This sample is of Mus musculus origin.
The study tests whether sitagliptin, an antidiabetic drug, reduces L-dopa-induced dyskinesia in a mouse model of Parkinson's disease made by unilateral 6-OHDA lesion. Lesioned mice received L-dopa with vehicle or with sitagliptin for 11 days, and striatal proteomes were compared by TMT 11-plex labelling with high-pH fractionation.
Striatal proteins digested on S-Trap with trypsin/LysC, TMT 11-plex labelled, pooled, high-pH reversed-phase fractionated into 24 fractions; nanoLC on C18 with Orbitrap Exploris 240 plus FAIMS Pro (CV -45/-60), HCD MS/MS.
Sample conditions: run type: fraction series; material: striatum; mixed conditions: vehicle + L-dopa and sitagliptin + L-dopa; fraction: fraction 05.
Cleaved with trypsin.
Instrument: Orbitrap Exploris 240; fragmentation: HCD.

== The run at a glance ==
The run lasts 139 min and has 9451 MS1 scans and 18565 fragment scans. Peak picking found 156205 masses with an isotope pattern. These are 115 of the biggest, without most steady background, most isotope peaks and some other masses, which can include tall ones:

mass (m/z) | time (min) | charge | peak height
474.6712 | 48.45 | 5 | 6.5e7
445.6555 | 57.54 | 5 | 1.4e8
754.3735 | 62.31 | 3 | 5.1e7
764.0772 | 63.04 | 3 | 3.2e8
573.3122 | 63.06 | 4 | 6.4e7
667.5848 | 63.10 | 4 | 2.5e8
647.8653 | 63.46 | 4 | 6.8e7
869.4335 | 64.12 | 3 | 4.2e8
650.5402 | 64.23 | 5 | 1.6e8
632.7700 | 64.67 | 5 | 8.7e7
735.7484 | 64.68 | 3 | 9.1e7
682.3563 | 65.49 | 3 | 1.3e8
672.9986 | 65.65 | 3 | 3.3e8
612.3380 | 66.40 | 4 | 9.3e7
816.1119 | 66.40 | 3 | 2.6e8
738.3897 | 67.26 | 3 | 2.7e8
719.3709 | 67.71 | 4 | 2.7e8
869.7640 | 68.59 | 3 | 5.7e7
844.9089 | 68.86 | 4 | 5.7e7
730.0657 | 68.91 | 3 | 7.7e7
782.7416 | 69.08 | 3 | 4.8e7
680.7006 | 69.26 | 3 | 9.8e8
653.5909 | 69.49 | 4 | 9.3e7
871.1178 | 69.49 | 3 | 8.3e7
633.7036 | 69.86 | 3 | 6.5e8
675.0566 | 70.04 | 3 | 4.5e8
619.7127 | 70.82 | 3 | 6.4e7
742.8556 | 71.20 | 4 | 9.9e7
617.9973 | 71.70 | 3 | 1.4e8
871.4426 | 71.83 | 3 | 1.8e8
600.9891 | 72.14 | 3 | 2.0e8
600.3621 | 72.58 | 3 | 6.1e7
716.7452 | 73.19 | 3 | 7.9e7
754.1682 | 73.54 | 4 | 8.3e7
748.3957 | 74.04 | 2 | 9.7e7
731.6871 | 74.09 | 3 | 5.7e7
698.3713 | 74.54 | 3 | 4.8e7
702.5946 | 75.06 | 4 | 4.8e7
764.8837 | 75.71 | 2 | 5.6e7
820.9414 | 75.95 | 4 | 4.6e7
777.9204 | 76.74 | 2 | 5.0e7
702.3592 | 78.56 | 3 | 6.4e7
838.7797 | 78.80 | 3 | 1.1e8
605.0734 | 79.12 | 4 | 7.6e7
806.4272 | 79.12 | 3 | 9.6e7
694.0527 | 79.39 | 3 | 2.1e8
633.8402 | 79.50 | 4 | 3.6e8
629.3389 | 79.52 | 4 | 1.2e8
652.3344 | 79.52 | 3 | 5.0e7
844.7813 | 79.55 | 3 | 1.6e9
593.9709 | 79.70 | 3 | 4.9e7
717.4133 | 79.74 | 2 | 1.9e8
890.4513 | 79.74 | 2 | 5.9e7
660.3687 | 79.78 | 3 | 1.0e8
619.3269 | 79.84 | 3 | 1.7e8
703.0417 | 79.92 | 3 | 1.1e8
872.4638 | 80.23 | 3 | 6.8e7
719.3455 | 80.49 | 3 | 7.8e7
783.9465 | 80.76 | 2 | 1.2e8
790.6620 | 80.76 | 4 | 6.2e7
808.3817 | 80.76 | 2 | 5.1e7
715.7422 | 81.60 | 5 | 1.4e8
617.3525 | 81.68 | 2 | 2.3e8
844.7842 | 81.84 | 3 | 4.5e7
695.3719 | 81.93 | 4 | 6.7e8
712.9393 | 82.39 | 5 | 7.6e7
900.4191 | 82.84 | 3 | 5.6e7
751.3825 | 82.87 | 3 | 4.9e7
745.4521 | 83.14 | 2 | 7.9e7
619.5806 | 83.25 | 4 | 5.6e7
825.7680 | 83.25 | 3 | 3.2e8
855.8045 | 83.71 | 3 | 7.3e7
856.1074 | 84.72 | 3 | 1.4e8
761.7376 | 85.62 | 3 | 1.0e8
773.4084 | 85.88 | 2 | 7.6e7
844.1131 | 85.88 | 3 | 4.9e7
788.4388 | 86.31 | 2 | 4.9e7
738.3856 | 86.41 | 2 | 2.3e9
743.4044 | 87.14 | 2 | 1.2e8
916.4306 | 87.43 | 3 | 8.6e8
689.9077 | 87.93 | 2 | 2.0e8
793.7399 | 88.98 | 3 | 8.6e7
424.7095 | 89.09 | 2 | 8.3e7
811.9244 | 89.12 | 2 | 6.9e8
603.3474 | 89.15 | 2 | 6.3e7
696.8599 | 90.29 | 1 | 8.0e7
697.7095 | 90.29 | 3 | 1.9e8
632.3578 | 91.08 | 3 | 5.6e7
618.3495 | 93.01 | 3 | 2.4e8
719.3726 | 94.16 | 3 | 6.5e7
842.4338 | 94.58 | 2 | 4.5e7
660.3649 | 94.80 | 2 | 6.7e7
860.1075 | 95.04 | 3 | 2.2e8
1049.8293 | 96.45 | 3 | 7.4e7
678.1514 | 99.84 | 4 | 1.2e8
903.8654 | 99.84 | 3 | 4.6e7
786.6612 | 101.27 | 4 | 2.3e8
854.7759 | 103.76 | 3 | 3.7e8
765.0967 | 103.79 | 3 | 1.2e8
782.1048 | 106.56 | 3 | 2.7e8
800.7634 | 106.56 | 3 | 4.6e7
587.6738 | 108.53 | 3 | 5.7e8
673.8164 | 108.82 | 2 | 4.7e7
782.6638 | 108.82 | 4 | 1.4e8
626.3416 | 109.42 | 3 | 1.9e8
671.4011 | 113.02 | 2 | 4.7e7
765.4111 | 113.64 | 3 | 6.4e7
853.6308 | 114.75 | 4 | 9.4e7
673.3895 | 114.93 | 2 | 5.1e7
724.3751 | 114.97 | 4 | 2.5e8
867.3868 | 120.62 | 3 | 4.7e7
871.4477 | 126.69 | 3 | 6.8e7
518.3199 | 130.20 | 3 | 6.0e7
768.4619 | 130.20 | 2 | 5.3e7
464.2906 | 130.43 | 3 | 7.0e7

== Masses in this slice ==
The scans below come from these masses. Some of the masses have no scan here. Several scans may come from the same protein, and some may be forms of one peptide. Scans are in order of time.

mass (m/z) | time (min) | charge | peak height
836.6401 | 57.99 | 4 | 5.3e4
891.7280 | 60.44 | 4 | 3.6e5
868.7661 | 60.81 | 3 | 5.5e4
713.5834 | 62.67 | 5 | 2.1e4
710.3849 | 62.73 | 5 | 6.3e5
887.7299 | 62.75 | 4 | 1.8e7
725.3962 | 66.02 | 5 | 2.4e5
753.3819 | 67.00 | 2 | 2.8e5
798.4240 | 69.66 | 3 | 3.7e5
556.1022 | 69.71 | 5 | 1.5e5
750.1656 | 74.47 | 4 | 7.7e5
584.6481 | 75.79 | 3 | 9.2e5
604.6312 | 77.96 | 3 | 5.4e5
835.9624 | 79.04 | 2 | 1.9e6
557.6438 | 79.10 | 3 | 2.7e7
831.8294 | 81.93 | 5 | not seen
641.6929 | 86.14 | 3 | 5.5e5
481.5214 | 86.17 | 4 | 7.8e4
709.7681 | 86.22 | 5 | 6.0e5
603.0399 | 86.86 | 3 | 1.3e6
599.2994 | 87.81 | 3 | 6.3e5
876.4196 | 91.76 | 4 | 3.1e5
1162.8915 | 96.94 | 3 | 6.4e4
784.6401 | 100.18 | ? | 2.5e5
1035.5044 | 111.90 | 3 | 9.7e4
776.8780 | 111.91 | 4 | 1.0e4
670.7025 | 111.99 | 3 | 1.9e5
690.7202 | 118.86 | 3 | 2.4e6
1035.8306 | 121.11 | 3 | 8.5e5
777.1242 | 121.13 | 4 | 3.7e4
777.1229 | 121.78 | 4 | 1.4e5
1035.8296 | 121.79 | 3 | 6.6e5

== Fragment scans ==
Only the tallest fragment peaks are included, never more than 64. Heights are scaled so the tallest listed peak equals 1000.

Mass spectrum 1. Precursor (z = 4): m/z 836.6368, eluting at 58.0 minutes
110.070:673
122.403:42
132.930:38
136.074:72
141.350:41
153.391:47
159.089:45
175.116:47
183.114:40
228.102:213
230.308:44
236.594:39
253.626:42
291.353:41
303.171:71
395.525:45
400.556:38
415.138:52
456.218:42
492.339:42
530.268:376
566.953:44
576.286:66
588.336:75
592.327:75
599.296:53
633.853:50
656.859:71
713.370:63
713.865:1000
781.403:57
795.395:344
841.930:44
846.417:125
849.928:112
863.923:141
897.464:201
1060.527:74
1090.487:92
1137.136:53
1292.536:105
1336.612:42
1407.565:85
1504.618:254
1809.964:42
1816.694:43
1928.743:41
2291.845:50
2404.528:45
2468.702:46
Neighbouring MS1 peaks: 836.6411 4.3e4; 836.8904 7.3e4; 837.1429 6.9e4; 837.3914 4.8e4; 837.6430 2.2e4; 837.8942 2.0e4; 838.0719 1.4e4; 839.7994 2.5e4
Peptide: [+229.1629]-GQDPSRVTLQDYHLPDSDEDEETAIQR, probable, 90%
Matched peaks: b11++ = 713.865 | immonium H = 110.070 | b3 = 530.268 | b12++ = 795.395 | y13 = 1504.618 | b13++ = 863.923 | y7 = 846.417 | y11 = 1292.536 | y9 = 1090.487 | y12 = 1407.565 | b9++ = 592.327 | y5 = 588.336 | immonium Y = 136.074 | y2 = 303.171 | b13+++ = 576.286 | internal PDSD = 415.138 | y1 = 175.116

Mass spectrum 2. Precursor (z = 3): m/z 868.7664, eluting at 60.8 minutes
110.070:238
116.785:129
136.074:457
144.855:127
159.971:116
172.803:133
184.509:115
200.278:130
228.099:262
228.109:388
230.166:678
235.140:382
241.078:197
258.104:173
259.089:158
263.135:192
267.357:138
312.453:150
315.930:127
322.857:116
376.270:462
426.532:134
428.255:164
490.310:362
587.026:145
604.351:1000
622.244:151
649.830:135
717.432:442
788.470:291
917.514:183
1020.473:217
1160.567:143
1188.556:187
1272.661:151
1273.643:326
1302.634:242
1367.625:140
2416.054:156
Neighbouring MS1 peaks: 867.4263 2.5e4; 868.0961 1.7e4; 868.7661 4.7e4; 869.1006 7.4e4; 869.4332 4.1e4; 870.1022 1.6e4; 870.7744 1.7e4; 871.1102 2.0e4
Peptide: VYDQPFRNPALQEEEALNNK[+229.1629], probable, 90%
Matched peaks: y3 = 604.351 | cleaved tag = 230.166 | y1 = 376.270 | immonium Y = 136.074 | y4 = 717.432 | a2 = 235.140 | y2 = 490.310 | y5 = 788.470 | b8 = 1020.473 | internal EE-H2O = 241.078 | b2 = 263.135 | b10 = 1188.556 | y6 = 917.514 | internal QE = 258.104 | internal EE = 259.089 | a10 = 1160.567

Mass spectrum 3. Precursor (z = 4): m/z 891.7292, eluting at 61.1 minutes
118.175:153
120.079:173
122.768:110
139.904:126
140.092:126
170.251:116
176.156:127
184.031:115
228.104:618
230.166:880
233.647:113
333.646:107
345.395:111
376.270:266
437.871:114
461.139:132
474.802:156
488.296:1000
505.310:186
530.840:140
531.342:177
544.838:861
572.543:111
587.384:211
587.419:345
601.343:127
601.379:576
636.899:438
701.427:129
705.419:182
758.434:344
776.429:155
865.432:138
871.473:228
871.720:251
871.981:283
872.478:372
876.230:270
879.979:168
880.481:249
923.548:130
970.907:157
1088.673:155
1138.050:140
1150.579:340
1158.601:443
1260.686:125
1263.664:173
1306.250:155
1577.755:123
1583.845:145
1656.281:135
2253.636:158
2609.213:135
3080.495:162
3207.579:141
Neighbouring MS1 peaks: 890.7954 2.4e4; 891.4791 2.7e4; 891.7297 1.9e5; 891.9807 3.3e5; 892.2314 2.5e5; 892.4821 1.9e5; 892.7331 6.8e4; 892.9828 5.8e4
Peptide: [+229.1629]-K[+229.1629]PYQLIAQDNEPEK[+229.1629]PVADSETK[+229.1629]M[+15.9949], probable, 90%
Matched peaks: b4++ = 488.296 | cleaved tag = 230.166 | b5++ = 544.838 | b6++ = 601.379 | y9-CH4SO = 1158.601 | b7++ = 636.899 | b11-NH3++ 13C2 = 872.478 | b1 = 587.419 | b9++ = 758.434 | b11-NH3++ 13C = 871.981 | b11++ 13C = 880.481 | b11-NH3++ = 871.473 | b11++ = 879.979 | b5 = 1088.673 | y16-NH3++ = 1138.050

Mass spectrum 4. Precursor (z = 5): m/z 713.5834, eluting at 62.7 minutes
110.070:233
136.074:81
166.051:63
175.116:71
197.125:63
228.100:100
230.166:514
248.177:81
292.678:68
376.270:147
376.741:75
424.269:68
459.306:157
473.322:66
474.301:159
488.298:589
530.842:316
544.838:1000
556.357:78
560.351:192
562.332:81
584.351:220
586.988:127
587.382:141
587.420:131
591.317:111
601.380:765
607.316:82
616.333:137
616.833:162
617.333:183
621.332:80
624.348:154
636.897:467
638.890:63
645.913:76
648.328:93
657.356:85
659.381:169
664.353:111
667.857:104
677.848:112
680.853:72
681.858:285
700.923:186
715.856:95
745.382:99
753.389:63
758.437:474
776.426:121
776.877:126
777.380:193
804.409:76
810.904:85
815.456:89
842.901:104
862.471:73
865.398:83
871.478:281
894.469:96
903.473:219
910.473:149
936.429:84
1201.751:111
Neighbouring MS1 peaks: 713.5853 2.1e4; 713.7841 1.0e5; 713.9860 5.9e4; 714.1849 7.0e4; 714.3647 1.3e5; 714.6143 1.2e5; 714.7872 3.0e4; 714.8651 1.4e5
Same neutral mass as scan 3, at another charge, but 2 min later. The peaks in common include scan 3's b1, b4++, b5++, b6++, b7++ and b9++.
Peptide: [+229.1629]-K[+229.1629]PYQLIAQDNEPEK[+229.1629]PVADSETK[+229.1629]M[+15.9949], confident, 99%
Matched peaks: b5++ = 544.838 | b6++ = 601.380 | b4++ = 488.298 | cleaved tag = 230.166 | b9++ = 758.437 | b7++ = 636.897 | y12-CH4SO++ = 871.478 | internal PEK[+229.1629] = 584.351 | y12++ = 903.473 | y3-CH4SO = 560.351 | b8++ = 700.923 | y2-CH4SO = 459.306 | y3 = 624.348 | b1 = 587.420 | y5-CH4SO = 776.426 | b6 = 1201.751 | y12-H2O++ = 894.469 | b10++ = 815.456 | y3-NH3 = 607.316 | immonium Y = 136.074 | b3++ = 424.269 | y4 = 753.389 | y1 = 166.051 | internal PV = 197.125

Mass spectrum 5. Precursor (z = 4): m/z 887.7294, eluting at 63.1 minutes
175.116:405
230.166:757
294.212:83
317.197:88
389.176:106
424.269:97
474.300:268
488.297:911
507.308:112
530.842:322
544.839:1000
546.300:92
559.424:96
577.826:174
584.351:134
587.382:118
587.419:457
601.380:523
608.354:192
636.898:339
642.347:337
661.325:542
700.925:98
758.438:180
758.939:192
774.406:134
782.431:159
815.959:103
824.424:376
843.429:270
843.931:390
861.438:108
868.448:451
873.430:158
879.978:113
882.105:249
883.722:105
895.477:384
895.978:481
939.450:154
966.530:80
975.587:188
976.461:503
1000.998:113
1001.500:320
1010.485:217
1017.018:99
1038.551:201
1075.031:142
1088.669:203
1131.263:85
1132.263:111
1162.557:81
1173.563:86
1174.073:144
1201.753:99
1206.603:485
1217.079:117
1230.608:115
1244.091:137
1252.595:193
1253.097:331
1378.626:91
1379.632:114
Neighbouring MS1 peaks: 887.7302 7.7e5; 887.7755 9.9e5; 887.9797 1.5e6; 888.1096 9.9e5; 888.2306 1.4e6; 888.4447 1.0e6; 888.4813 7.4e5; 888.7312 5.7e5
Relative to scan 4, this peptide measures about 15.99 Da lighter. Shared peaks include that scan's b3++, b4++, b5++, b6, b6++, b7++, b8++ and b9++. Shifted by that mass, divided by the ion's charge: scan 4's y3 to 608.354, y12++ to 895.477.
Peptide: [+229.1629]-K[+229.1629]PYQLIAQDNEPEK[+229.1629]PVADSETK[+229.1629]M, confident, 99%
Matched peaks: b5++ = 544.839 | b4++ = 488.297 | cleaved tag = 230.166 | b6++ = 601.380 | y9 = 1206.603 | y12++ 13C = 895.978 | b1 = 587.419 | y12++ = 895.477 | y5 = 824.424 | b7++ = 636.898 | y7 = 1010.485 | b5 = 1088.669 | b9++ 13C = 758.939 | y3 = 608.354 | b4 = 975.587 | b9++ = 758.438 | y10++ = 782.431 | y6 = 939.450 | y17++ = 1174.073 | internal PEK[+229.1629] = 584.351 | y18++ = 1230.608 | b11++ = 879.978 | y2 = 507.308 | internal PYQ = 389.176 | y14++ = 1017.018 | b6 = 1201.753 | b8++ = 700.925 | b3++ = 424.269 | a1 = 559.424 | b1++ = 294.212

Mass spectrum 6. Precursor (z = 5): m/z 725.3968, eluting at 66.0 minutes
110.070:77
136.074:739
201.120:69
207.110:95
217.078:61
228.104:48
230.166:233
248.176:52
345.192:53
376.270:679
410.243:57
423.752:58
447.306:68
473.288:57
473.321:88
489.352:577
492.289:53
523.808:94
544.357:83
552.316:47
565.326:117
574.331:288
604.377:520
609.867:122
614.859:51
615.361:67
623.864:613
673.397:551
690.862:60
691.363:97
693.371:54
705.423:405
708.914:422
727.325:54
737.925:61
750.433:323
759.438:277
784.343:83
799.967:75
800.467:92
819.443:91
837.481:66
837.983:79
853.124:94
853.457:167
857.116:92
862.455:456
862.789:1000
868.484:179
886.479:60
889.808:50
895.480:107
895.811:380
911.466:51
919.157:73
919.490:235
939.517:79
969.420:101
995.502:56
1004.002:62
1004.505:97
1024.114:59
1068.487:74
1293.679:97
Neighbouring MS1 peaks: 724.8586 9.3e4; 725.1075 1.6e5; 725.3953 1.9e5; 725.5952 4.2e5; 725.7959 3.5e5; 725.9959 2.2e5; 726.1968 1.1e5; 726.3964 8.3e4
Peptide: [+229.1629]-DSGK[+229.1629]VTTVVATVGQGPERSQEVAYTDIK[+229.1629], confident, 99%
Matched peaks: b21+++ 13C = 862.789 | immonium Y = 136.074 | y1 = 376.270 | b8++ = 623.864 | y2 = 489.352 | b9++ = 673.397 | y3 = 604.377 | b21+++ = 862.455 | b10++ = 708.914 | y4 = 705.423 | b11-H2O++ = 750.433 | b7++ = 574.331 | b11++ = 759.438 | cleaved tag = 230.166 | y5 = 868.484 | b7-H2O++ = 565.326 | b22+++ = 895.480 | y16++ 13C = 1004.505 | b6++ = 523.808 | b12-H2O++ 13C = 800.467 | b20+++ = 819.443 | b13++ 13C = 837.983 | y6 = 939.517 | b12-H2O++ = 799.967 | b23+++ = 919.157 | internal VT = 201.120 | b8-H2O++ 13C = 615.361 | b13++ = 837.481 | y16++ = 1004.002 | internal TD = 217.078 | b4++ = 423.752 | b5++ = 473.288 | internal PERSQE = 727.325 | b1 = 345.192 | y14++ = 911.466 | b8-H2O++ = 614.859

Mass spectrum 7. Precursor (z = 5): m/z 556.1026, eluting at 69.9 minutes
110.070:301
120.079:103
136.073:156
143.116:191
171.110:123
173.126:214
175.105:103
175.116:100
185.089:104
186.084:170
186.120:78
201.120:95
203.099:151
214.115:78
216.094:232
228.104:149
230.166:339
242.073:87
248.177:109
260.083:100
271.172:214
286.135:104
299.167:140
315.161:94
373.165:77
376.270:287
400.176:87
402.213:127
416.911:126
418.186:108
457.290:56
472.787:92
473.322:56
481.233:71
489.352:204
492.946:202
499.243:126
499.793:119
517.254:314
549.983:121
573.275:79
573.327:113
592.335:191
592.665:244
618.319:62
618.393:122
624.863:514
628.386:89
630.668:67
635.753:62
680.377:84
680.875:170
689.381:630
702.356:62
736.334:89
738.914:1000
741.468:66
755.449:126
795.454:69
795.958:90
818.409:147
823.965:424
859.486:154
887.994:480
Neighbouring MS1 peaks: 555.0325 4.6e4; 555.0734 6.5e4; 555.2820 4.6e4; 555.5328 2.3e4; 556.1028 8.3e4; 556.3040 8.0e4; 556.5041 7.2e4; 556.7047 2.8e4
Peptide: TTTNVLGDSLGAGIVEHLSRHELK[+229.1629], confident, 99%
Matched peaks: y10++ = 738.914 | y9++ = 689.381 | y8++ = 624.863 | y14++ = 887.994 | y12++ = 823.965 | cleaved tag = 230.166 | b5 = 517.254 | immonium H = 110.070 | y1 = 376.270 | y14+++ 13C = 592.665 | internal TN = 216.094 | internal SL-CO = 173.126 | y2 = 489.352 | y10+++ = 492.946 | internal LG-CO = 143.116 | y14+++ = 592.335 | internal GAG = 186.084 | y9-NH3++ = 680.875 | y13++ = 859.486 | b2 = 203.099 | internal LGAG = 299.167 | y8+++ = 416.911 | b5-H2O = 499.243 | y4 = 755.449 | internal LG = 171.110 | y3 = 618.393 | y6++ = 499.793 | y13+++ = 573.327 | b4 = 418.186 | b3-H2O = 286.135 | b2-H2O = 185.089 | a2 = 175.105 | internal GDS = 260.083 | internal SL = 201.120 | internal TNV = 315.161 | y11++ 13C = 795.958 | internal GDS-H2O = 242.073 | b4-H2O = 400.176 | y9-H2O++ = 680.377 | internal NV = 214.115 | internal NV-CO = 186.120 | internal LGDS = 373.165 | y11++ = 795.454

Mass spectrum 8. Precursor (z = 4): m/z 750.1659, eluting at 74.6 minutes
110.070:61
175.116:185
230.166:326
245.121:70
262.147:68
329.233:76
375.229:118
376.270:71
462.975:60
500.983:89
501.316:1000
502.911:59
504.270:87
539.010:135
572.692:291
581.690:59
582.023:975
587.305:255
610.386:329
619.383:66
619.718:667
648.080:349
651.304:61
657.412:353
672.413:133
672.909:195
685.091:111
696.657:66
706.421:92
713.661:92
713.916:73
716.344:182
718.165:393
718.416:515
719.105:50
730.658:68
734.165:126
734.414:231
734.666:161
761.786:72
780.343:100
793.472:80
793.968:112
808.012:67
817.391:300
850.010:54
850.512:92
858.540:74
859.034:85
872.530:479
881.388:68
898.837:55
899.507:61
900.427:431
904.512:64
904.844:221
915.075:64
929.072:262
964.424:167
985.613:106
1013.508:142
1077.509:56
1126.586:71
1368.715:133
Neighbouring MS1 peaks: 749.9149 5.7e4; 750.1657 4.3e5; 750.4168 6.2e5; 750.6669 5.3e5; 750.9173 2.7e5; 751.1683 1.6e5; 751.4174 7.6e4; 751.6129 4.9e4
Peptide: [+229.1629]-VTIK[+229.1629]K[+229.1629]EDLELIM[+15.9949]TEM[+15.9949]EISR, confident, 99%
Matched peaks: b7+++ = 501.316 | b9+++ = 582.023 | b10+++ = 619.718 | b9++ = 872.530 | b11+++ = 657.412 | cleaved tag = 230.166 | y7-CH4SO = 817.391 | b10++ = 929.072 | y5-CH4SO = 587.305 | precursor-CH4SO++++ 13C = 734.414 | y1 = 175.116 | y6-CH4SO = 716.344 | y8-CH4SO = 964.424 | precursor-CH4SO++++ 13C2 = 734.666 | b8+++ = 539.010 | precursor-CH4SO++++ = 734.165 | y3 = 375.229 | b11++ = 985.613 | y6 = 780.343 | b12+++ = 706.421 | y4 = 504.270 | b1 = 329.233 | y2-NH3 = 245.121 | y2 = 262.147 | y7 = 881.388 | b8++ = 808.012 | y5 = 651.304 | b6+++ = 462.975 | y9-CH4SO = 1077.509

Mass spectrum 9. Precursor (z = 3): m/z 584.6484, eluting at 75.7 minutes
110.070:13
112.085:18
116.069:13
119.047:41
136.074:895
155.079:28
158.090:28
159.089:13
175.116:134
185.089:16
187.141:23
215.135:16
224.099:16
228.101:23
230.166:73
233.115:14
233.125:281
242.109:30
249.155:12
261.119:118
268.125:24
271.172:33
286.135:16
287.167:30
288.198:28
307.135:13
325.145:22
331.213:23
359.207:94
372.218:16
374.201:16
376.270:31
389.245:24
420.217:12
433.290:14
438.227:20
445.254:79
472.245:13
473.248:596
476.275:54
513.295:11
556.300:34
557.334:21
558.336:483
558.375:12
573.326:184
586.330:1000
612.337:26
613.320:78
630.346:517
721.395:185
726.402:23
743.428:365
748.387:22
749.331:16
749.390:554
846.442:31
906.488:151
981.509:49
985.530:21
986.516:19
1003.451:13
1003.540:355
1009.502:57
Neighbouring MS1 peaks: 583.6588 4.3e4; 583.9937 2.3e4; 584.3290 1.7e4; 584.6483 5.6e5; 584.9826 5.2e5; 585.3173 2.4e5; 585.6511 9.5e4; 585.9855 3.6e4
Peptide: [+229.1629]-ENLYPYLGPSTLR, confident, 99%
Matched peaks: b3 = 586.330 | immonium Y = 136.074 | b2 = 473.248 | b4 = 749.390 | y6 = 630.346 | a3 = 558.336 | y7 = 743.428 | y9 = 1003.540 | internal YP-CO = 233.125 | a4 = 721.395 | y5 = 573.326 | y8 = 906.488 | y1 = 175.116 | internal YP = 261.119 | b1 = 359.207 | a2 = 445.254 | y6-NH3 = 613.320 | cleaved tag = 230.166 | b6 = 1009.502 | y4 = 476.275 | a6 = 981.509 | y5-NH3 = 556.300 | y2-NH3 = 271.172 | b5 = 846.442 | internal GPS = 242.109 | y5++ = 287.167 | y1-NH3 = 158.090 | y2 = 288.198 | internal GP = 155.079 | y6-H2O = 612.337 | internal PST-H2O = 268.125 | y3 = 389.245 | a1 = 331.213 | y7-NH3 = 726.402 | internal TL-CO = 187.141 | y9-H2O = 985.530 | y9-NH3 = 986.516 | immonium R-NH3 = 112.085 | internal GPS-H2O = 224.099 | internal PST = 286.135 | internal TL = 215.135 | y7++ = 372.218 | internal PS = 185.089 | internal LYP = 374.201

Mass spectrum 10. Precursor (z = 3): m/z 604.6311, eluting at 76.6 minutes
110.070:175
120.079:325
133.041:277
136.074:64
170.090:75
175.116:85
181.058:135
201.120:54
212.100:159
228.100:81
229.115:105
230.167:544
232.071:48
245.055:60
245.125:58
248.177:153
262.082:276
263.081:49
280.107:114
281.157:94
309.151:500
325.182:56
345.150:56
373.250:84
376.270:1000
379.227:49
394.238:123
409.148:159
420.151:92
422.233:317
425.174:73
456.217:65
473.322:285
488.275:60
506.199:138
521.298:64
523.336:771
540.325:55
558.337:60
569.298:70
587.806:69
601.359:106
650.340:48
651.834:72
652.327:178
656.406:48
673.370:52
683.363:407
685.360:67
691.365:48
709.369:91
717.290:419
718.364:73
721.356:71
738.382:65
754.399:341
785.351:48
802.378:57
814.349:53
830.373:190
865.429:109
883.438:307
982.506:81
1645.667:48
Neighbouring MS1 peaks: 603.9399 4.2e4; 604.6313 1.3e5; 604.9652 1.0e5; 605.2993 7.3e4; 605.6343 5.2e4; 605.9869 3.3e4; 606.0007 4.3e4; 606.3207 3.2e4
Peptide: NM[+15.9949]FPPNLVEAC[+57.0215]FK[+229.1629], confident, 99%
Matched peaks: y1 = 376.270 | y2 = 523.336 | cleaved tag = 230.167 | internal PPN = 309.151 | b6 = 717.290 | y3 = 683.363 | y4 = 754.399 | immonium F = 120.079 | internal PPNL = 422.233 | y5 = 883.438 | immonium C(cam) = 133.041 | b2 = 262.082 | b7 = 830.373 | b3 = 409.148 | internal PN = 212.100 | b4 = 506.199 | y5-H2O = 865.429 | internal VE = 229.115 | y6 = 982.506 | internal FPPN = 456.217 | internal PPNLV = 521.298 | b2-NH3 = 245.055 | internal FP = 245.125 | a7 = 802.378 | b3-CH4SO = 345.150 | internal PNL = 325.182 | internal VE-CO = 201.120 | internal AC[+57.0215] = 232.071 | internal PPNLVE = 650.340

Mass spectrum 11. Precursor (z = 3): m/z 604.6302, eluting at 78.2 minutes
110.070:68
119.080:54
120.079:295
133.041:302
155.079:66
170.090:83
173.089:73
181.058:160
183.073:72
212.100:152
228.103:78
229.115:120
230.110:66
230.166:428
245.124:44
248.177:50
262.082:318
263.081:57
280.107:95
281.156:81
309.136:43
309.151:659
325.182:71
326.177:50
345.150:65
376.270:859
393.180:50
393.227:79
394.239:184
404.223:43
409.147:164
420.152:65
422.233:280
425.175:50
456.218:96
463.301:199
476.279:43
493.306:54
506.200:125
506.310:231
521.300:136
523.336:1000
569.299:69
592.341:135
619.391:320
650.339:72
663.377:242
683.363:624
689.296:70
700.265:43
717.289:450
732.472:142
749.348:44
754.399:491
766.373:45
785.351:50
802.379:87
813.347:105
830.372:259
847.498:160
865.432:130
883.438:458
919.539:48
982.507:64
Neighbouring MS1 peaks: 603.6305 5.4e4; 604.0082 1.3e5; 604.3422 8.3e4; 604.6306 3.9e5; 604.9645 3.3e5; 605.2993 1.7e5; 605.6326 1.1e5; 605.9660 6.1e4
The same precursor as scan 10, but 2 min later. The peaks in common include that scan's b6, b7, y1, y2, y3, y4, y5 and y6.
Peptide: NM[+15.9949]FPPNLVEAC[+57.0215]FK[+229.1629], confident, 99%
Matched peaks: y2 = 523.336 | y1 = 376.270 | internal PPN = 309.151 | y3 = 683.363 | y4 = 754.399 | y5 = 883.438 | b6 = 717.289 | cleaved tag = 230.166 | b2 = 262.082 | immonium C(cam) = 133.041 | immonium F = 120.079 | internal PPNL = 422.233 | b7 = 830.372 | y2-NH3 = 506.310 | b3 = 409.147 | internal PN = 212.100 | internal PPNLV = 521.300 | y5-H2O = 865.432 | b4 = 506.200 | internal VE = 229.115 | b7-NH3 = 813.347 | internal FPPN = 456.218 | a7 = 802.379 | internal PPNLVE = 650.339 | internal PNL = 325.182 | a6 = 689.296 | b3-CH4SO = 345.150 | y6 = 982.507 | b7-CH4SO = 766.373 | internal FP = 245.124 | b6-NH3 = 700.265

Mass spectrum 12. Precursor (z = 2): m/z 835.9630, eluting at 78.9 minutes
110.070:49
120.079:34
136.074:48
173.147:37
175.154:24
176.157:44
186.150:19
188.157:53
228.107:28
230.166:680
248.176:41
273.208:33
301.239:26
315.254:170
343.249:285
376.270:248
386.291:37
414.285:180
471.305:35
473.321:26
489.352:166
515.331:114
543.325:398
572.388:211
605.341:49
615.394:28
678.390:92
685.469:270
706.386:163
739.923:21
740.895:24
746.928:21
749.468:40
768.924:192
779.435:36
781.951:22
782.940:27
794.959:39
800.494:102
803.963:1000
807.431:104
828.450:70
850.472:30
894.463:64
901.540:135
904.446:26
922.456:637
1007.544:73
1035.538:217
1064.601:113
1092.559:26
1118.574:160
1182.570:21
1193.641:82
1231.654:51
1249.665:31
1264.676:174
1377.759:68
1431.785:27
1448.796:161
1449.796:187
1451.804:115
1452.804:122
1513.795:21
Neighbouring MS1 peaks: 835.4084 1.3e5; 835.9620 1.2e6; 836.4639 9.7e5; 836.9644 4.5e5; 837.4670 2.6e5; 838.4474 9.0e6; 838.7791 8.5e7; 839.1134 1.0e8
Peptide: [+229.1629]-LAEYTDLM[+15.9949]LK[+229.1629], confident, 99%
Matched peaks: precursor-CH4SO++ = 803.963 | cleaved tag = 230.166 | b6 = 922.456 | b3 = 543.325 | b1 = 343.249 | y4-CH4SO = 685.469 | y1 = 376.270 | b7 = 1035.538 | y3-CH4SO = 572.388 | b2 = 414.285 | y9-CH4SO = 1264.676 | a1 = 315.254 | y2 = 489.352 | b4 = 706.386 | b8-CH4SO = 1118.574 | y6-CH4SO = 901.540 | a3 = 515.331 | y7-CH4SO = 1064.601 | b5 = 807.431 | y5-CH4SO = 800.494 | a4 = 678.390 | y8-CH4SO = 1193.641 | a7 = 1007.544 | a6 = 894.463 | b9-CH4SO = 1231.654 | immonium Y = 136.074 | y4 = 749.468 | a2 = 386.291 | a5 = 779.435 | b6-H2O = 904.446 | b8 = 1182.570

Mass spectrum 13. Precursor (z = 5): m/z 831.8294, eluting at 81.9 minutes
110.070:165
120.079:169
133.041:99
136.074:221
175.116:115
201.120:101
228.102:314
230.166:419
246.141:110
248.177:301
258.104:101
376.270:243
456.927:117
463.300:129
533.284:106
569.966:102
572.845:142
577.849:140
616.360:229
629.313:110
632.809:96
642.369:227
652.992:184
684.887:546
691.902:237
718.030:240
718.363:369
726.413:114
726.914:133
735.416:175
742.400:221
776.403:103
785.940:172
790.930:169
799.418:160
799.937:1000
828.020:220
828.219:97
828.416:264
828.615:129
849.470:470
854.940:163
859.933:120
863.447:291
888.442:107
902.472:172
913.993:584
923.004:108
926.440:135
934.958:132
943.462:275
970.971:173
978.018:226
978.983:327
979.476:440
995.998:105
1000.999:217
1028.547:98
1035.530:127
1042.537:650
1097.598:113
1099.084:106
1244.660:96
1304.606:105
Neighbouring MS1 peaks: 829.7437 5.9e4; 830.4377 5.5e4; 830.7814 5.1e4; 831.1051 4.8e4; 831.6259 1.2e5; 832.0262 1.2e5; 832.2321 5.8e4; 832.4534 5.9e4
Peptide: [+229.1629]-LVSERNLLEVSEVEQELAC[+57.0215]QNDHSSALQNVK[+229.1629]R isolated at M+2, confident, 98%
Matched peaks: b12++ = 799.937 | b16++ = 1042.537 | b14++ = 913.993 | y10++ = 684.887 | b13++ = 849.470 | cleaved tag = 230.166 | y15++ = 978.983 | y13++ = 863.447 | y14++ = 943.462 | precursor-NH3^5 13C2 = 828.416 | b10++ = 691.902 | y9++ = 616.360 | b9++ = 642.369 | b15++ = 978.018 | y11++ = 742.400 | precursor-NH3^5 = 828.020 | y15+++ = 652.992 | b11++ = 735.416 | b12-H2O++ = 790.930 | immonium H = 110.070 | y13-NH3++ = 854.940 | y12++ = 799.418 | y8++ = 572.845 | b8++ = 577.849 | b11-H2O++ 13C = 726.914 | y14-NH3++ = 934.958 | precursor-NH3^5 13C3 = 828.615 | y16++ = 1035.530 | y10+++ = 456.927 | y1 = 175.116 | b11-H2O++ = 726.413 | y14+++ = 629.313 | y12+++ = 533.284 | b17++ = 1099.084 | internal EQ = 258.104 | immonium C(cam) = 133.041 | precursor-NH3^5 13C = 828.219

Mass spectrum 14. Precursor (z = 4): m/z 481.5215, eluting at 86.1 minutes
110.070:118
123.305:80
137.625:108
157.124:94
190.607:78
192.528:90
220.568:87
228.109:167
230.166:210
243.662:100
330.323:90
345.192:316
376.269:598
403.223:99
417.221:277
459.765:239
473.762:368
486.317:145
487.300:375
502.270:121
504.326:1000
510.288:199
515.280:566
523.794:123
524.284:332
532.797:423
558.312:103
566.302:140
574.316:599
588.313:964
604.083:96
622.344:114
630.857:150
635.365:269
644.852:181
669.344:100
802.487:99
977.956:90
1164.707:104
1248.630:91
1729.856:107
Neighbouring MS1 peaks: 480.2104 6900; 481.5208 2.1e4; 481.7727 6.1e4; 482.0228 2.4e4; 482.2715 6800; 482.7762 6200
Peptide: [+229.1629]-N[+0.9840]GRQFLTQLMQK[+229.1629], confident, 99%
Matched peaks: y2 = 504.326 | b8++ = 588.313 | y1 = 376.269 | b7-H2O++ = 515.280 | y2-NH3 = 487.300 | b6++ = 473.762 | b7++ = 524.284 | b1 = 345.192 | b5++ = 417.221 | y3 = 635.365 | cleaved tag = 230.166 | b9++ = 644.852 | y2-H2O = 486.317 | b3 = 558.312 | b4-NH3 = 669.344

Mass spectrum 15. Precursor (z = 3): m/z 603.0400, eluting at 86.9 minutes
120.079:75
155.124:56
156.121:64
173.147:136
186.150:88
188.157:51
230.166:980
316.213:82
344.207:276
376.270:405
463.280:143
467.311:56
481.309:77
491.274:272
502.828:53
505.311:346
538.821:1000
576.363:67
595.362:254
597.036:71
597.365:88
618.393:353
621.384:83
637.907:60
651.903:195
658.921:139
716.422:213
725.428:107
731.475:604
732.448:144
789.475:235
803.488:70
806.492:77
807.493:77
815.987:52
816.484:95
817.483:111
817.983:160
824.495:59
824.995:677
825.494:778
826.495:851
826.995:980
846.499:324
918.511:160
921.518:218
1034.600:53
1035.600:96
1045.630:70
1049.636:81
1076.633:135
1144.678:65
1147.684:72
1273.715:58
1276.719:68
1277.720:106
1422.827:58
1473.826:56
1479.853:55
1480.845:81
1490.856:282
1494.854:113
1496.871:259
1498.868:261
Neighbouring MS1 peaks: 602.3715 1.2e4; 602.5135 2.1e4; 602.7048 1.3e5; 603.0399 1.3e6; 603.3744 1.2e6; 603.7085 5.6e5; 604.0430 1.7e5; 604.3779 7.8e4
Peptide: [+229.1629]-NFLK[+229.1629]DLLEK[+229.1629], confident, 99%
Matched peaks: b5++ = 538.821 | cleaved tag = 230.166 | y4 = 731.475 | y1 = 376.270 | y3 = 618.393 | y2 = 505.311 | y5 = 846.499 | b1 = 344.207 | b2 = 491.274 | b6++ = 595.362 | b8++ = 716.422 | b7++ = 651.903 | y8++ = 732.448 | a2 = 463.280 | y7++ = 658.921 | b5 = 1076.633 | precursor-NH3+++ = 597.365 | a1 = 316.213 | b4++ = 481.309 | immonium F = 120.079 | precursor-H2O+++ = 597.036 | a3 = 576.363

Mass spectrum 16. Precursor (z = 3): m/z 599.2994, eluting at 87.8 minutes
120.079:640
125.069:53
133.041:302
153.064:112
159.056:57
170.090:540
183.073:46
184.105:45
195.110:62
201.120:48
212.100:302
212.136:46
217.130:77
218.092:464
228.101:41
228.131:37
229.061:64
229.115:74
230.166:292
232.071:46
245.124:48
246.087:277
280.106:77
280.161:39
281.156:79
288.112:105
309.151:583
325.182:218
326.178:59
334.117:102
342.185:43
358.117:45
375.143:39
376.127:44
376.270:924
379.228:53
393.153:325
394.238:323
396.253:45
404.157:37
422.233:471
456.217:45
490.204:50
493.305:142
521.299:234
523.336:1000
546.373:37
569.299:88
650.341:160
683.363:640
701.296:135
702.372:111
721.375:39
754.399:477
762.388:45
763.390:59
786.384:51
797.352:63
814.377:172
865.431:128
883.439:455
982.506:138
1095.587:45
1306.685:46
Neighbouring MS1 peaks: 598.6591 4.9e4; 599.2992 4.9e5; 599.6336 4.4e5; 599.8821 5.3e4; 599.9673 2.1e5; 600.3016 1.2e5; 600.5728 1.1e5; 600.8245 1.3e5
Compared with scan 11, this peptide measures about 15.99 Da lighter. Shared peaks include scan 11's y1, y2, y3, y4, y5 and y6. Shifted by that mass: that scan's b2 to 246.087, b3 to 393.153, b4 to 490.204, b6 to 701.296, b7 to 814.377.
Peptide: NMFPPNLVEAC[+57.0215]FK[+229.1629], confident, 99%
Matched peaks: y2 = 523.336 | y1 = 376.270 | immonium F = 120.079 | y3 = 683.363 | internal PPN = 309.151 | y4 = 754.399 | internal PPNL = 422.233 | a2 = 218.092 | y5 = 883.439 | b3 = 393.153 | internal PN = 212.100 | immonium C(cam) = 133.041 | cleaved tag = 230.166 | b2 = 246.087 | internal PPNLV = 521.299 | internal PNL = 325.182 | b7 = 814.377 | internal PPNLVE = 650.341 | y6 = 982.506 | b6 = 701.296 | y5-H2O = 865.431 | y10++ = 702.372 | internal FP-CO = 217.130 | internal VE = 229.115 | b2-NH3 = 229.061 | b7-NH3 = 797.352 | internal PP = 195.110 | a7 = 786.384 | b4 = 490.204 | internal FP = 245.124 | internal VE-CO = 201.120 | y9 = 1306.685 | internal AC[+57.0215] = 232.071 | internal PN-CO = 184.105 | y7 = 1095.587 | internal FPPN = 456.217 | b3-NH3 = 376.127 | y3++ = 342.185 | b3-H2O = 375.143 | internal NL = 228.131

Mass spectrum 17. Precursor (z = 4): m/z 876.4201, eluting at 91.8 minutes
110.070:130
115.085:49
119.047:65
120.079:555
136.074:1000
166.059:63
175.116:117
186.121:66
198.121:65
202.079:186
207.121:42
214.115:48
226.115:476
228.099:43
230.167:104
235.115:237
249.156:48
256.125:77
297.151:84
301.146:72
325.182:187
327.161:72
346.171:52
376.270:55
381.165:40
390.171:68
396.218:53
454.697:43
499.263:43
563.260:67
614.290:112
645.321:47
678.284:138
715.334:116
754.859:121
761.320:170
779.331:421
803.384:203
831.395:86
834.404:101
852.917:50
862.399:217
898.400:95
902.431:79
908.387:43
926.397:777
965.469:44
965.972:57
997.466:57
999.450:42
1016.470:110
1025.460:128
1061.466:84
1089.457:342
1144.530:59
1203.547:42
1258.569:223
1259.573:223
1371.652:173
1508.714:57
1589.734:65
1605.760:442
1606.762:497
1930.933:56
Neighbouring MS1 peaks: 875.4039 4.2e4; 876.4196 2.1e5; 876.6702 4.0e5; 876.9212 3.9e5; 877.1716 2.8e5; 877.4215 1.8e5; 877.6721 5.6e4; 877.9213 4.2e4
Peptide: [+229.1629]-AM[+15.9949]DDTFYLSNVAPQVPHLNQNAWNNLER, confident, 99%
Matched peaks: immonium Y = 136.074 | b6 = 926.397 | immonium F = 120.079 | b13-CH4SO = 1606.762 | internal PQ = 226.115 | y13 = 1605.760 | b5 = 779.331 | b7 = 1089.457 | internal PH = 235.115 | y10 13C = 1259.573 | y10 = 1258.569 | b6-CH4SO = 862.399 | y13++ = 803.384 | internal PQV = 325.182 | internal SN = 202.079 | y11 = 1371.652 | b5-H2O = 761.320 | b4 = 678.284 | immonium H = 110.070 | b7-CH4SO = 1025.460 | y12++ = 754.859 | y1 = 175.116 | b5-CH4SO = 715.334 | b4-CH4SO = 614.290 | y8 = 1016.470 | cleaved tag = 230.167 | a6 = 898.400 | y6 = 831.395 | a7 = 1061.466 | internal APQ = 297.151 | y7 = 902.431 | internal SNV = 301.146 | b3 = 563.260 | internal NV-CO = 186.121 | internal PQ-CO = 198.121 | y9 = 1144.530 | y12 = 1508.714 | y16++ 13C = 965.972 | b16-CH4SO = 1930.933 | internal VAPQ = 396.218 | y14++ = 852.917 | internal NV = 214.115 | y5 = 645.321 | y16++ = 965.469 | b3-CH4SO = 499.263 | b6-H2O = 908.387 | internal PH-CO = 207.121 | y8-NH3 = 999.450

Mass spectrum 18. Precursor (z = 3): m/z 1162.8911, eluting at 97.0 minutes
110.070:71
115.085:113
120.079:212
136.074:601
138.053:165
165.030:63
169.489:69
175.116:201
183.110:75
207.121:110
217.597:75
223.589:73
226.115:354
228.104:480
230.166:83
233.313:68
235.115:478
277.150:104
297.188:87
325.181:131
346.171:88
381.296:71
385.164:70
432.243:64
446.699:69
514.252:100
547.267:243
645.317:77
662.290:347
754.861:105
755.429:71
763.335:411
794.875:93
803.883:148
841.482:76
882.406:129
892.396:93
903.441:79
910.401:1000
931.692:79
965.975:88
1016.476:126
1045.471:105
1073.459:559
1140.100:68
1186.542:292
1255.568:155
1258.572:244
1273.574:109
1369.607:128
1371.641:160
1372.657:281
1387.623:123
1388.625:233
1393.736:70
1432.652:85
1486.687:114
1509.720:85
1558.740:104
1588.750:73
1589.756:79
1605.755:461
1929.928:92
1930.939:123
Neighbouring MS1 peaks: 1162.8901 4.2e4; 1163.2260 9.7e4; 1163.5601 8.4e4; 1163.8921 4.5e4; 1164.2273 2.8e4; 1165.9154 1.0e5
Relative to scan 17, this peptide measures about 16.00 Da lighter. Shared peaks include that scan's y1, y5, y8, y10, y11, y12++ and y13. Shifted by that mass: that scan's b3 to 547.267, b4 to 662.290, b5 to 763.335, b6 to 910.401, b7 to 1073.459.
Peptide: [+229.1629]-AMDDTFYLSNVAPQVPHLNQNAWNNLER, probable, 90%
Matched peaks: b6 = 910.401 | immonium Y = 136.074 | b7 = 1073.459 | internal PH = 235.115 | y13 = 1605.755 | b5 = 763.335 | internal PQ = 226.115 | b4 = 662.290 | b8 = 1186.542 | y10 = 1258.572 | b3 = 547.267 | immonium F = 120.079 | y1 = 175.116 | y11 = 1371.641 | b9-H2O = 1255.568 | internal PQV = 325.181 | a6 = 882.406 | b10-H2O = 1369.607 | y8 = 1016.476 | y16 13C = 1930.939 | b10 = 1387.623 | b11 = 1486.687 | internal PH-CO = 207.121 | b9 = 1273.574 | y12++ = 754.861 | a7 = 1045.471 | internal YL = 277.150 | y4-NH3 = 514.252 | y13-NH3++ = 794.875 | b6-H2O = 892.396 | y16 = 1929.928 | cleaved tag = 230.166 | y13-NH3 13C = 1589.756 | y5 = 645.317 | y13-NH3 = 1588.750 | immonium H = 110.070 | b2 = 432.243

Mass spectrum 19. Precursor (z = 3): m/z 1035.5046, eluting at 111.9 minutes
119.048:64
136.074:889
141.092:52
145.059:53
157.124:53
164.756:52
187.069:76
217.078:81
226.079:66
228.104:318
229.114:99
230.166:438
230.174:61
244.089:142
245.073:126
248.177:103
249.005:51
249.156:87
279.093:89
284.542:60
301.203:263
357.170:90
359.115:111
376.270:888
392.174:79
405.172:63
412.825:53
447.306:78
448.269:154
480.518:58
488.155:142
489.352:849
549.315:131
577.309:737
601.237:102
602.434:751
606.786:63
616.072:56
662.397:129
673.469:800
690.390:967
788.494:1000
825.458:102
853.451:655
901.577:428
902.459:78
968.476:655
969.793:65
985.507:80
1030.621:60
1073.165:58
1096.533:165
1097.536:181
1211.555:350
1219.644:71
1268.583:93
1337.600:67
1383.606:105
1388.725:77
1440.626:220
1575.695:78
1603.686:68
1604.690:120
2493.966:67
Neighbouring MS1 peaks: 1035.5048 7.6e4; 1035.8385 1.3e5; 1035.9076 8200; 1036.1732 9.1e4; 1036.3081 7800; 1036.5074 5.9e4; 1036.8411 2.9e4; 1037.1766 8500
Peptide: [+229.1629]-AFELYDQDGN[+0.9840]GYIDENELDALLK[+229.1629], confident, 99%
Matched peaks: y5 = 788.494 | b4 = 690.390 | immonium Y = 136.074 | y1 = 376.270 | y2 = 489.352 | y4 = 673.469 | y3 = 602.434 | b3 = 577.309 | b5 = 853.451 | b6 = 968.476 | cleaved tag = 230.166 | y6 = 901.577 | b8 = 1211.555 | b1 = 301.203 | b11 = 1440.626 | b7 13C = 1097.536 | b7 = 1096.533 | b2 = 448.269 | internal DQ = 244.089 | internal DENE = 488.155 | a3 = 549.315 | a4 = 662.397 | internal DE = 245.073 | b12 13C = 1604.690 | internal DQD = 359.115 | b10 = 1383.606 | a5 = 825.458 | internal ID = 229.114 | b9 = 1268.583 | internal NEL = 357.170 | internal YD = 279.093 | internal DE-CO = 217.078 | internal LYD = 392.174 | a12 = 1575.695 | y10 = 1388.725 | internal DA = 187.069 | b12 = 1603.686 | y7 = 1030.621

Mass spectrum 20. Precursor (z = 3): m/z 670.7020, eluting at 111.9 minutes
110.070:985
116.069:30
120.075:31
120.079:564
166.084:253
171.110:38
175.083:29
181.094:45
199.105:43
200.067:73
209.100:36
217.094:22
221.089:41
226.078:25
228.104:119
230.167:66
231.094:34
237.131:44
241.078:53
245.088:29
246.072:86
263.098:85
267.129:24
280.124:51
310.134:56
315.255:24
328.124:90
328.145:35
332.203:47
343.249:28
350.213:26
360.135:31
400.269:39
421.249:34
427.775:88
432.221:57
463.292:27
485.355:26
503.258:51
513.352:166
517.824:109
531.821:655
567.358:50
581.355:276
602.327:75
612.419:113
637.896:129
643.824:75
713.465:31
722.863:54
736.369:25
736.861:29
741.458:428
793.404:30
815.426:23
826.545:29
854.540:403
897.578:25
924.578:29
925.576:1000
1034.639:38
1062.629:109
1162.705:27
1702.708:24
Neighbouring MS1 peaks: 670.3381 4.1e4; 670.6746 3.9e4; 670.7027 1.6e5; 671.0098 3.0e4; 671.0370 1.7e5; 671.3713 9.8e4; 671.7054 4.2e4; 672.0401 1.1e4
Peptide: [+229.1629]-IGIVELAHVLPTEENF, confident, 99%
Matched peaks: b7 = 925.576 | immonium H = 110.070 | b8++ = 531.821 | immonium F = 120.079 | b5 = 741.458 | b6 = 854.540 | b9++ = 581.355 | y1 = 166.084 | b3 = 513.352 | b10++ = 637.896 | b4 = 612.419 | b8 = 1062.629 | y2-NH3 = 263.098 | cleaved tag = 230.167 | internal PTE-H2O = 310.134 | y2 = 280.124 | internal PT-H2O = 181.094 | internal HV = 237.131 | internal PT = 199.105 | b2 = 400.269 | a8 = 1034.639 | internal GI = 171.110 | internal AH = 209.100 | internal PTE = 328.145 | internal LAHV = 421.249 | internal TE = 231.094 | a5 = 713.465 | internal TEE = 360.135 | a6 = 826.545 | b1 = 343.249 | a3 = 485.355 | internal HVL = 350.213 | a7 = 897.578 | a1 = 315.255

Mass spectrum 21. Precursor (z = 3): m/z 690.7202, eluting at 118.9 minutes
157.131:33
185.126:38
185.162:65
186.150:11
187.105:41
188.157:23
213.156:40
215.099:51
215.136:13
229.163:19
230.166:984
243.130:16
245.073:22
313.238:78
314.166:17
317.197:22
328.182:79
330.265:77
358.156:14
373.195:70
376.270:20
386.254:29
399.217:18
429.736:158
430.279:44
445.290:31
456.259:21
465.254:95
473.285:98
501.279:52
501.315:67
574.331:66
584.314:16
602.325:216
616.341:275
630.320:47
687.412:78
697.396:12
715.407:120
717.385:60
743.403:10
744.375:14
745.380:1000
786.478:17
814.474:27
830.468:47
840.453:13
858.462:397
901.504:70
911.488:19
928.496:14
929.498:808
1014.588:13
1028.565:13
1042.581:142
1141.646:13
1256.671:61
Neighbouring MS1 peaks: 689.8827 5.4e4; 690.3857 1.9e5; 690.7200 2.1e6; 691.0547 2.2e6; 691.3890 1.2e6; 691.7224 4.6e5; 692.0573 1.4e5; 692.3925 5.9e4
Peptide: [+229.1629]-EQITLDVLVEMGHK[+229.1629], probable, 90%
Matched peaks: cleaved tag = 230.166 | b6 = 929.498 | y7 = 1042.581 | y6++ = 465.254 | internal LDV = 328.182 | a6 = 901.504 | y9 = 1256.671 | b5 = 814.474 | y1 = 376.270 | b6-H2O = 911.488 | a5 = 786.478 | b7 = 1028.565 | b8 = 1141.646

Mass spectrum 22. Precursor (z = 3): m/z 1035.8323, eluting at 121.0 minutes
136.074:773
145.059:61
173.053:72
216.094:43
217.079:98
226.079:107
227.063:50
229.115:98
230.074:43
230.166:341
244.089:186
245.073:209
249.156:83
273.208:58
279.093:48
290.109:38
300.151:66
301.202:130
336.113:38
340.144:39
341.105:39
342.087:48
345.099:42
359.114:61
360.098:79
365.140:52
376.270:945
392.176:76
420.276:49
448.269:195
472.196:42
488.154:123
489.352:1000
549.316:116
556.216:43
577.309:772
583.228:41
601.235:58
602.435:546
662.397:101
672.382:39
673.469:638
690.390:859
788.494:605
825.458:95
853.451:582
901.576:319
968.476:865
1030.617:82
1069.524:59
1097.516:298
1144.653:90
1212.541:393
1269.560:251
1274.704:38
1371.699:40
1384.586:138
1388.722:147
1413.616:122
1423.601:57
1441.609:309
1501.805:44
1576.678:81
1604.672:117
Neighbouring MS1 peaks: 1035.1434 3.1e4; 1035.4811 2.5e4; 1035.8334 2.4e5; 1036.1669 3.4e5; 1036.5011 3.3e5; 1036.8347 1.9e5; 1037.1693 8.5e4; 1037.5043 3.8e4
Compared with scan 19, the neutral mass is about 0.98 Da heavier. The peaks in common include scan 19's y1, y2, y3, y4, y5, y6, y7 and y10. Moved by the same mass: scan 19's b7 to 1097.516, b8 to 1212.541, b9 to 1269.560, b10 to 1384.586, b11 to 1441.609.
Peptide: [+229.1629]-AFELYDQ[+0.9840]DGN[+0.9840]GYIDENELDALLK[+229.1629], confident, 99%
Matched peaks: y2 = 489.352 | y1 = 376.270 | b6 = 968.476 | b4 = 690.390 | immonium Y = 136.074 | b3 = 577.309 | y4 = 673.469 | y5 = 788.494 | b5 = 853.451 | y3 = 602.435 | b8 = 1212.541 | cleaved tag = 230.166 | y6 = 901.576 | b11 = 1441.609 | b7 = 1097.516 | b9 = 1269.560 | internal DQ[+0.9840] = 245.073 | b2 = 448.269 | internal EN = 244.089 | y10 = 1388.722 | b10 = 1384.586 | b1 = 301.202 | internal DENE = 488.154 | a11 = 1413.616 | b12 = 1604.672 | a3 = 549.316 | internal EN-H2O = 226.079 | a4 = 662.397 | internal ID = 229.115 | internal DQ[+0.9840]-CO = 217.079 | a5 = 825.458 | y8 = 1144.653 | y7 = 1030.617 | a12 = 1576.678 | internal DQ[+0.9840]D = 360.098 | internal LYD = 392.176 | internal DG = 173.053 | internal LDA = 300.151 | internal DEN = 359.114 | internal DG-CO = 145.059 | a7 = 1069.524 | a1 = 273.208 | b11-H2O = 1423.601 | a2 = 420.276 | internal YD = 279.093 | y11 = 1501.805 | internal EN-CO = 216.094 | internal GN[+0.9840]G = 230.074 | internal DGN[+0.9840]G = 345.099 | internal IDEN = 472.196 | y10-NH3 = 1371.699 | b4-H2O = 672.382 | internal DEN-H2O = 341.105 | internal N[+0.9840]GY = 336.113

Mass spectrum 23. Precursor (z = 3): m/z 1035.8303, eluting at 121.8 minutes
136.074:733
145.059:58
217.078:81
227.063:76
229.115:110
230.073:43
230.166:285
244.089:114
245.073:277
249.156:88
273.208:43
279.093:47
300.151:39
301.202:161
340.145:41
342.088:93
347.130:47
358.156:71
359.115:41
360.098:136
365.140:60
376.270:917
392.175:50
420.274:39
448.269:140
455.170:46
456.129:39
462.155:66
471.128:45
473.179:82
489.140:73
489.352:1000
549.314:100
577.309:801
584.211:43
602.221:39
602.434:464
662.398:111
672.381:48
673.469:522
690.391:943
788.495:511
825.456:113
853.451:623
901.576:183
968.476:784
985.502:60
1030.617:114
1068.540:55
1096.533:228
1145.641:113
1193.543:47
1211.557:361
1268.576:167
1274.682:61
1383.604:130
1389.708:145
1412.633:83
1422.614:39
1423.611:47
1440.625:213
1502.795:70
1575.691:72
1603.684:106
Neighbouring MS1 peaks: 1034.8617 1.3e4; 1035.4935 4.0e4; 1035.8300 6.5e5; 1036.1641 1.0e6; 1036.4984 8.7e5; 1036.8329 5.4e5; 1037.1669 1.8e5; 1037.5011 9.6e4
Same precursor as scan 22. A modification may sit on another residue here, which would move the fragments between the two sites. Shared peaks include scan 22's b6, y1, y2, y3, y4, y5, y6 and y7.
Peptide: [+229.1629]-AFELYDQDGN[+0.9840]GYIDEN[+0.9840]ELDALLK[+229.1629], confident, 99%
Matched peaks: y2 = 489.352 | b4 = 690.391 | y1 = 376.270 | b3 = 577.309 | b6 = 968.476 | immonium Y = 136.074 | b5 = 853.451 | y4 = 673.469 | y5 = 788.495 | y3 = 602.434 | b8 = 1211.557 | cleaved tag = 230.166 | internal DE = 245.073 | b7 = 1096.533 | b11 = 1440.625 | y6 = 901.576 | b9 = 1268.576 | b1 = 301.202 | y10 = 1389.708 | b2 = 448.269 | internal DEN[+0.9840] = 360.098 | b10 = 1383.604 | internal DQ = 244.089 | y7 = 1030.617 | y8 = 1145.641 | a5 = 825.456 | a4 = 662.398 | internal ID = 229.115 | b12 = 1603.684 | a3 = 549.314 | internal DEN[+0.9840]-H2O = 342.088 | a11 = 1412.633 | internal IDEN[+0.9840] = 473.179 | internal DE-CO = 217.078 | internal DE-H2O = 227.063 | internal DEN[+0.9840]E = 489.140 | a12 = 1575.691 | internal IDE = 358.156 | y11 = 1502.795 | y9 = 1274.682 | a7 = 1068.540 | internal LYD = 392.175 | b4-H2O = 672.381 | internal YD = 279.093 | b11-H2O 13C = 1423.611 | b8-H2O = 1193.543 | internal GN[+0.9840]G = 230.073 | a1 = 273.208 | internal IDE-H2O = 340.145 | internal DQD = 359.115 | internal LDA = 300.151 | a2 = 420.274 | b11-H2O = 1422.614

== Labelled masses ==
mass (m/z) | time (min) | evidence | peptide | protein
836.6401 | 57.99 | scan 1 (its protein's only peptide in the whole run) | [+229.1629]-GQDPSRVTLQDYHLPDSDEDEETAIQR | Zfyve19 (rests on one peptide)
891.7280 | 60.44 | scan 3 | [+229.1629]-K[+229.1629]PYQLIAQDNEPEK[+229.1629]PVADSETK[+229.1629]M[+15.9949] | Slc1a3
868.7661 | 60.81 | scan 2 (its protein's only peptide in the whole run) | VYDQPFRNPALQEEEALNNK[+229.1629] | Stn1 (rests on one peptide)
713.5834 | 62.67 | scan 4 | [+229.1629]-K[+229.1629]PYQLIAQDNEPEK[+229.1629]PVADSETK[+229.1629]M[+15.9949] | Slc1a3
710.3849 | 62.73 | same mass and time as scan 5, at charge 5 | [+229.1629]-K[+229.1629]PYQLIAQDNEPEK[+229.1629]PVADSETK[+229.1629]M | Slc1a3
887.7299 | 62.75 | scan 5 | [+229.1629]-K[+229.1629]PYQLIAQDNEPEK[+229.1629]PVADSETK[+229.1629]M | Slc1a3
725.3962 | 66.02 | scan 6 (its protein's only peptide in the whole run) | [+229.1629]-DSGK[+229.1629]VTTVVATVGQGPERSQEVAYTDIK[+229.1629] | Gsk3a (rests on one peptide)
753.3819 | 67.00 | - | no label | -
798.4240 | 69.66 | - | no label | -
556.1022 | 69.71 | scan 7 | TTTNVLGDSLGAGIVEHLSRHELK[+229.1629] | Slc1a3
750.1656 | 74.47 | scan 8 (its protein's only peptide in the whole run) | [+229.1629]-VTIK[+229.1629]K[+229.1629]EDLELIM[+15.9949]TEM[+15.9949]EISR | Hypk (rests on one peptide)
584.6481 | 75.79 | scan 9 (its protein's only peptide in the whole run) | [+229.1629]-ENLYPYLGPSTLR | Vps45 (rests on one peptide)
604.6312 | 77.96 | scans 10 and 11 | NM[+15.9949]FPPNLVEAC[+57.0215]FK[+229.1629] | Slc1a3 (or a close relative)
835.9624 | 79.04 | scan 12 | [+229.1629]-LAEYTDLM[+15.9949]LK[+229.1629] | Calb1
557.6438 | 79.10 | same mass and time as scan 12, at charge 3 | [+229.1629]-LAEYTDLM[+15.9949]LK[+229.1629] | Calb1
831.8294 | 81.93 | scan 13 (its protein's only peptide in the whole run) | [+229.1629]-LVSERNLLEVSEVEQELAC[+57.0215]QNDHSSALQNVK[+229.1629]R isolated at M+2 | Vps45 (rests on one peptide)
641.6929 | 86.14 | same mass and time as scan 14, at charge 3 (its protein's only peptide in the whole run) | [+229.1629]-N[+0.9840]GRQFLTQLMQK[+229.1629] | Sf3a1 (rests on one peptide)
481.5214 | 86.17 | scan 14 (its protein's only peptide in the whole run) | [+229.1629]-N[+0.9840]GRQFLTQLMQK[+229.1629] | Sf3a1 (rests on one peptide)
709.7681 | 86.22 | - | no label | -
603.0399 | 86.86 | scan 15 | [+229.1629]-NFLK[+229.1629]DLLEK[+229.1629] | Calb1
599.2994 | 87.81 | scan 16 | NMFPPNLVEAC[+57.0215]FK[+229.1629] | Slc1a3 (or a close relative)
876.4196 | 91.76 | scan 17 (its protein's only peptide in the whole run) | [+229.1629]-AM[+15.9949]DDTFYLSNVAPQVPHLNQNAWNNLER | Endog (rests on one peptide)
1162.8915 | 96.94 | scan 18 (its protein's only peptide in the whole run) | [+229.1629]-AMDDTFYLSNVAPQVPHLNQNAWNNLER | Endog (rests on one peptide)
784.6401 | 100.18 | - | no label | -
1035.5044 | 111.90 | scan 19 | [+229.1629]-AFELYDQDGN[+0.9840]GYIDENELDALLK[+229.1629] | Calb1
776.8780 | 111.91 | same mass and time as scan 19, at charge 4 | [+229.1629]-AFELYDQDGN[+0.9840]GYIDENELDALLK[+229.1629] | Calb1
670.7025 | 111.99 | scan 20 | [+229.1629]-IGIVELAHVLPTEENF | Calb1
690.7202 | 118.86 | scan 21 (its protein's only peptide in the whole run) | [+229.1629]-EQITLDVLVEMGHK[+229.1629] | Tnks2 (rests on one peptide)
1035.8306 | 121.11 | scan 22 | [+229.1629]-AFELYDQ[+0.9840]DGN[+0.9840]GYIDENELDALLK[+229.1629] | Calb1
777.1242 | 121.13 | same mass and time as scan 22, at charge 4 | [+229.1629]-AFELYDQ[+0.9840]DGN[+0.9840]GYIDENELDALLK[+229.1629] | Calb1
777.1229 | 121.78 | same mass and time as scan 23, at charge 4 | [+229.1629]-AFELYDQDGN[+0.9840]GYIDEN[+0.9840]ELDALLK[+229.1629] | Calb1
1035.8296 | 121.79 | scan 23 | [+229.1629]-AFELYDQDGN[+0.9840]GYIDEN[+0.9840]ELDALLK[+229.1629] | Calb1

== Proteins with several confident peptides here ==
- Scans 3, 4, 5, 7, 10, 11 and 16: 3 peptides of Excitatory amino acid transporter 1 (Slc1a3, P56564). These scans cover residues 176-188, 480-503 and 521-543 of its 543 residues. 1 of the peptides could also come from a close relative.
- Scans 9 and 13: 2 peptides of Vacuolar protein sorting-associated protein 45 (Vps45, P97390). These scans cover residues 341-372 and 484-496 of its 570 residues.
- Scans 12, 15, 19, 20, 22 and 23: 4 peptides of Calbindin (Calb1, P12658). These scans cover residues 73-88, 125-133, 143-152 and 194-216 of its 261 residues.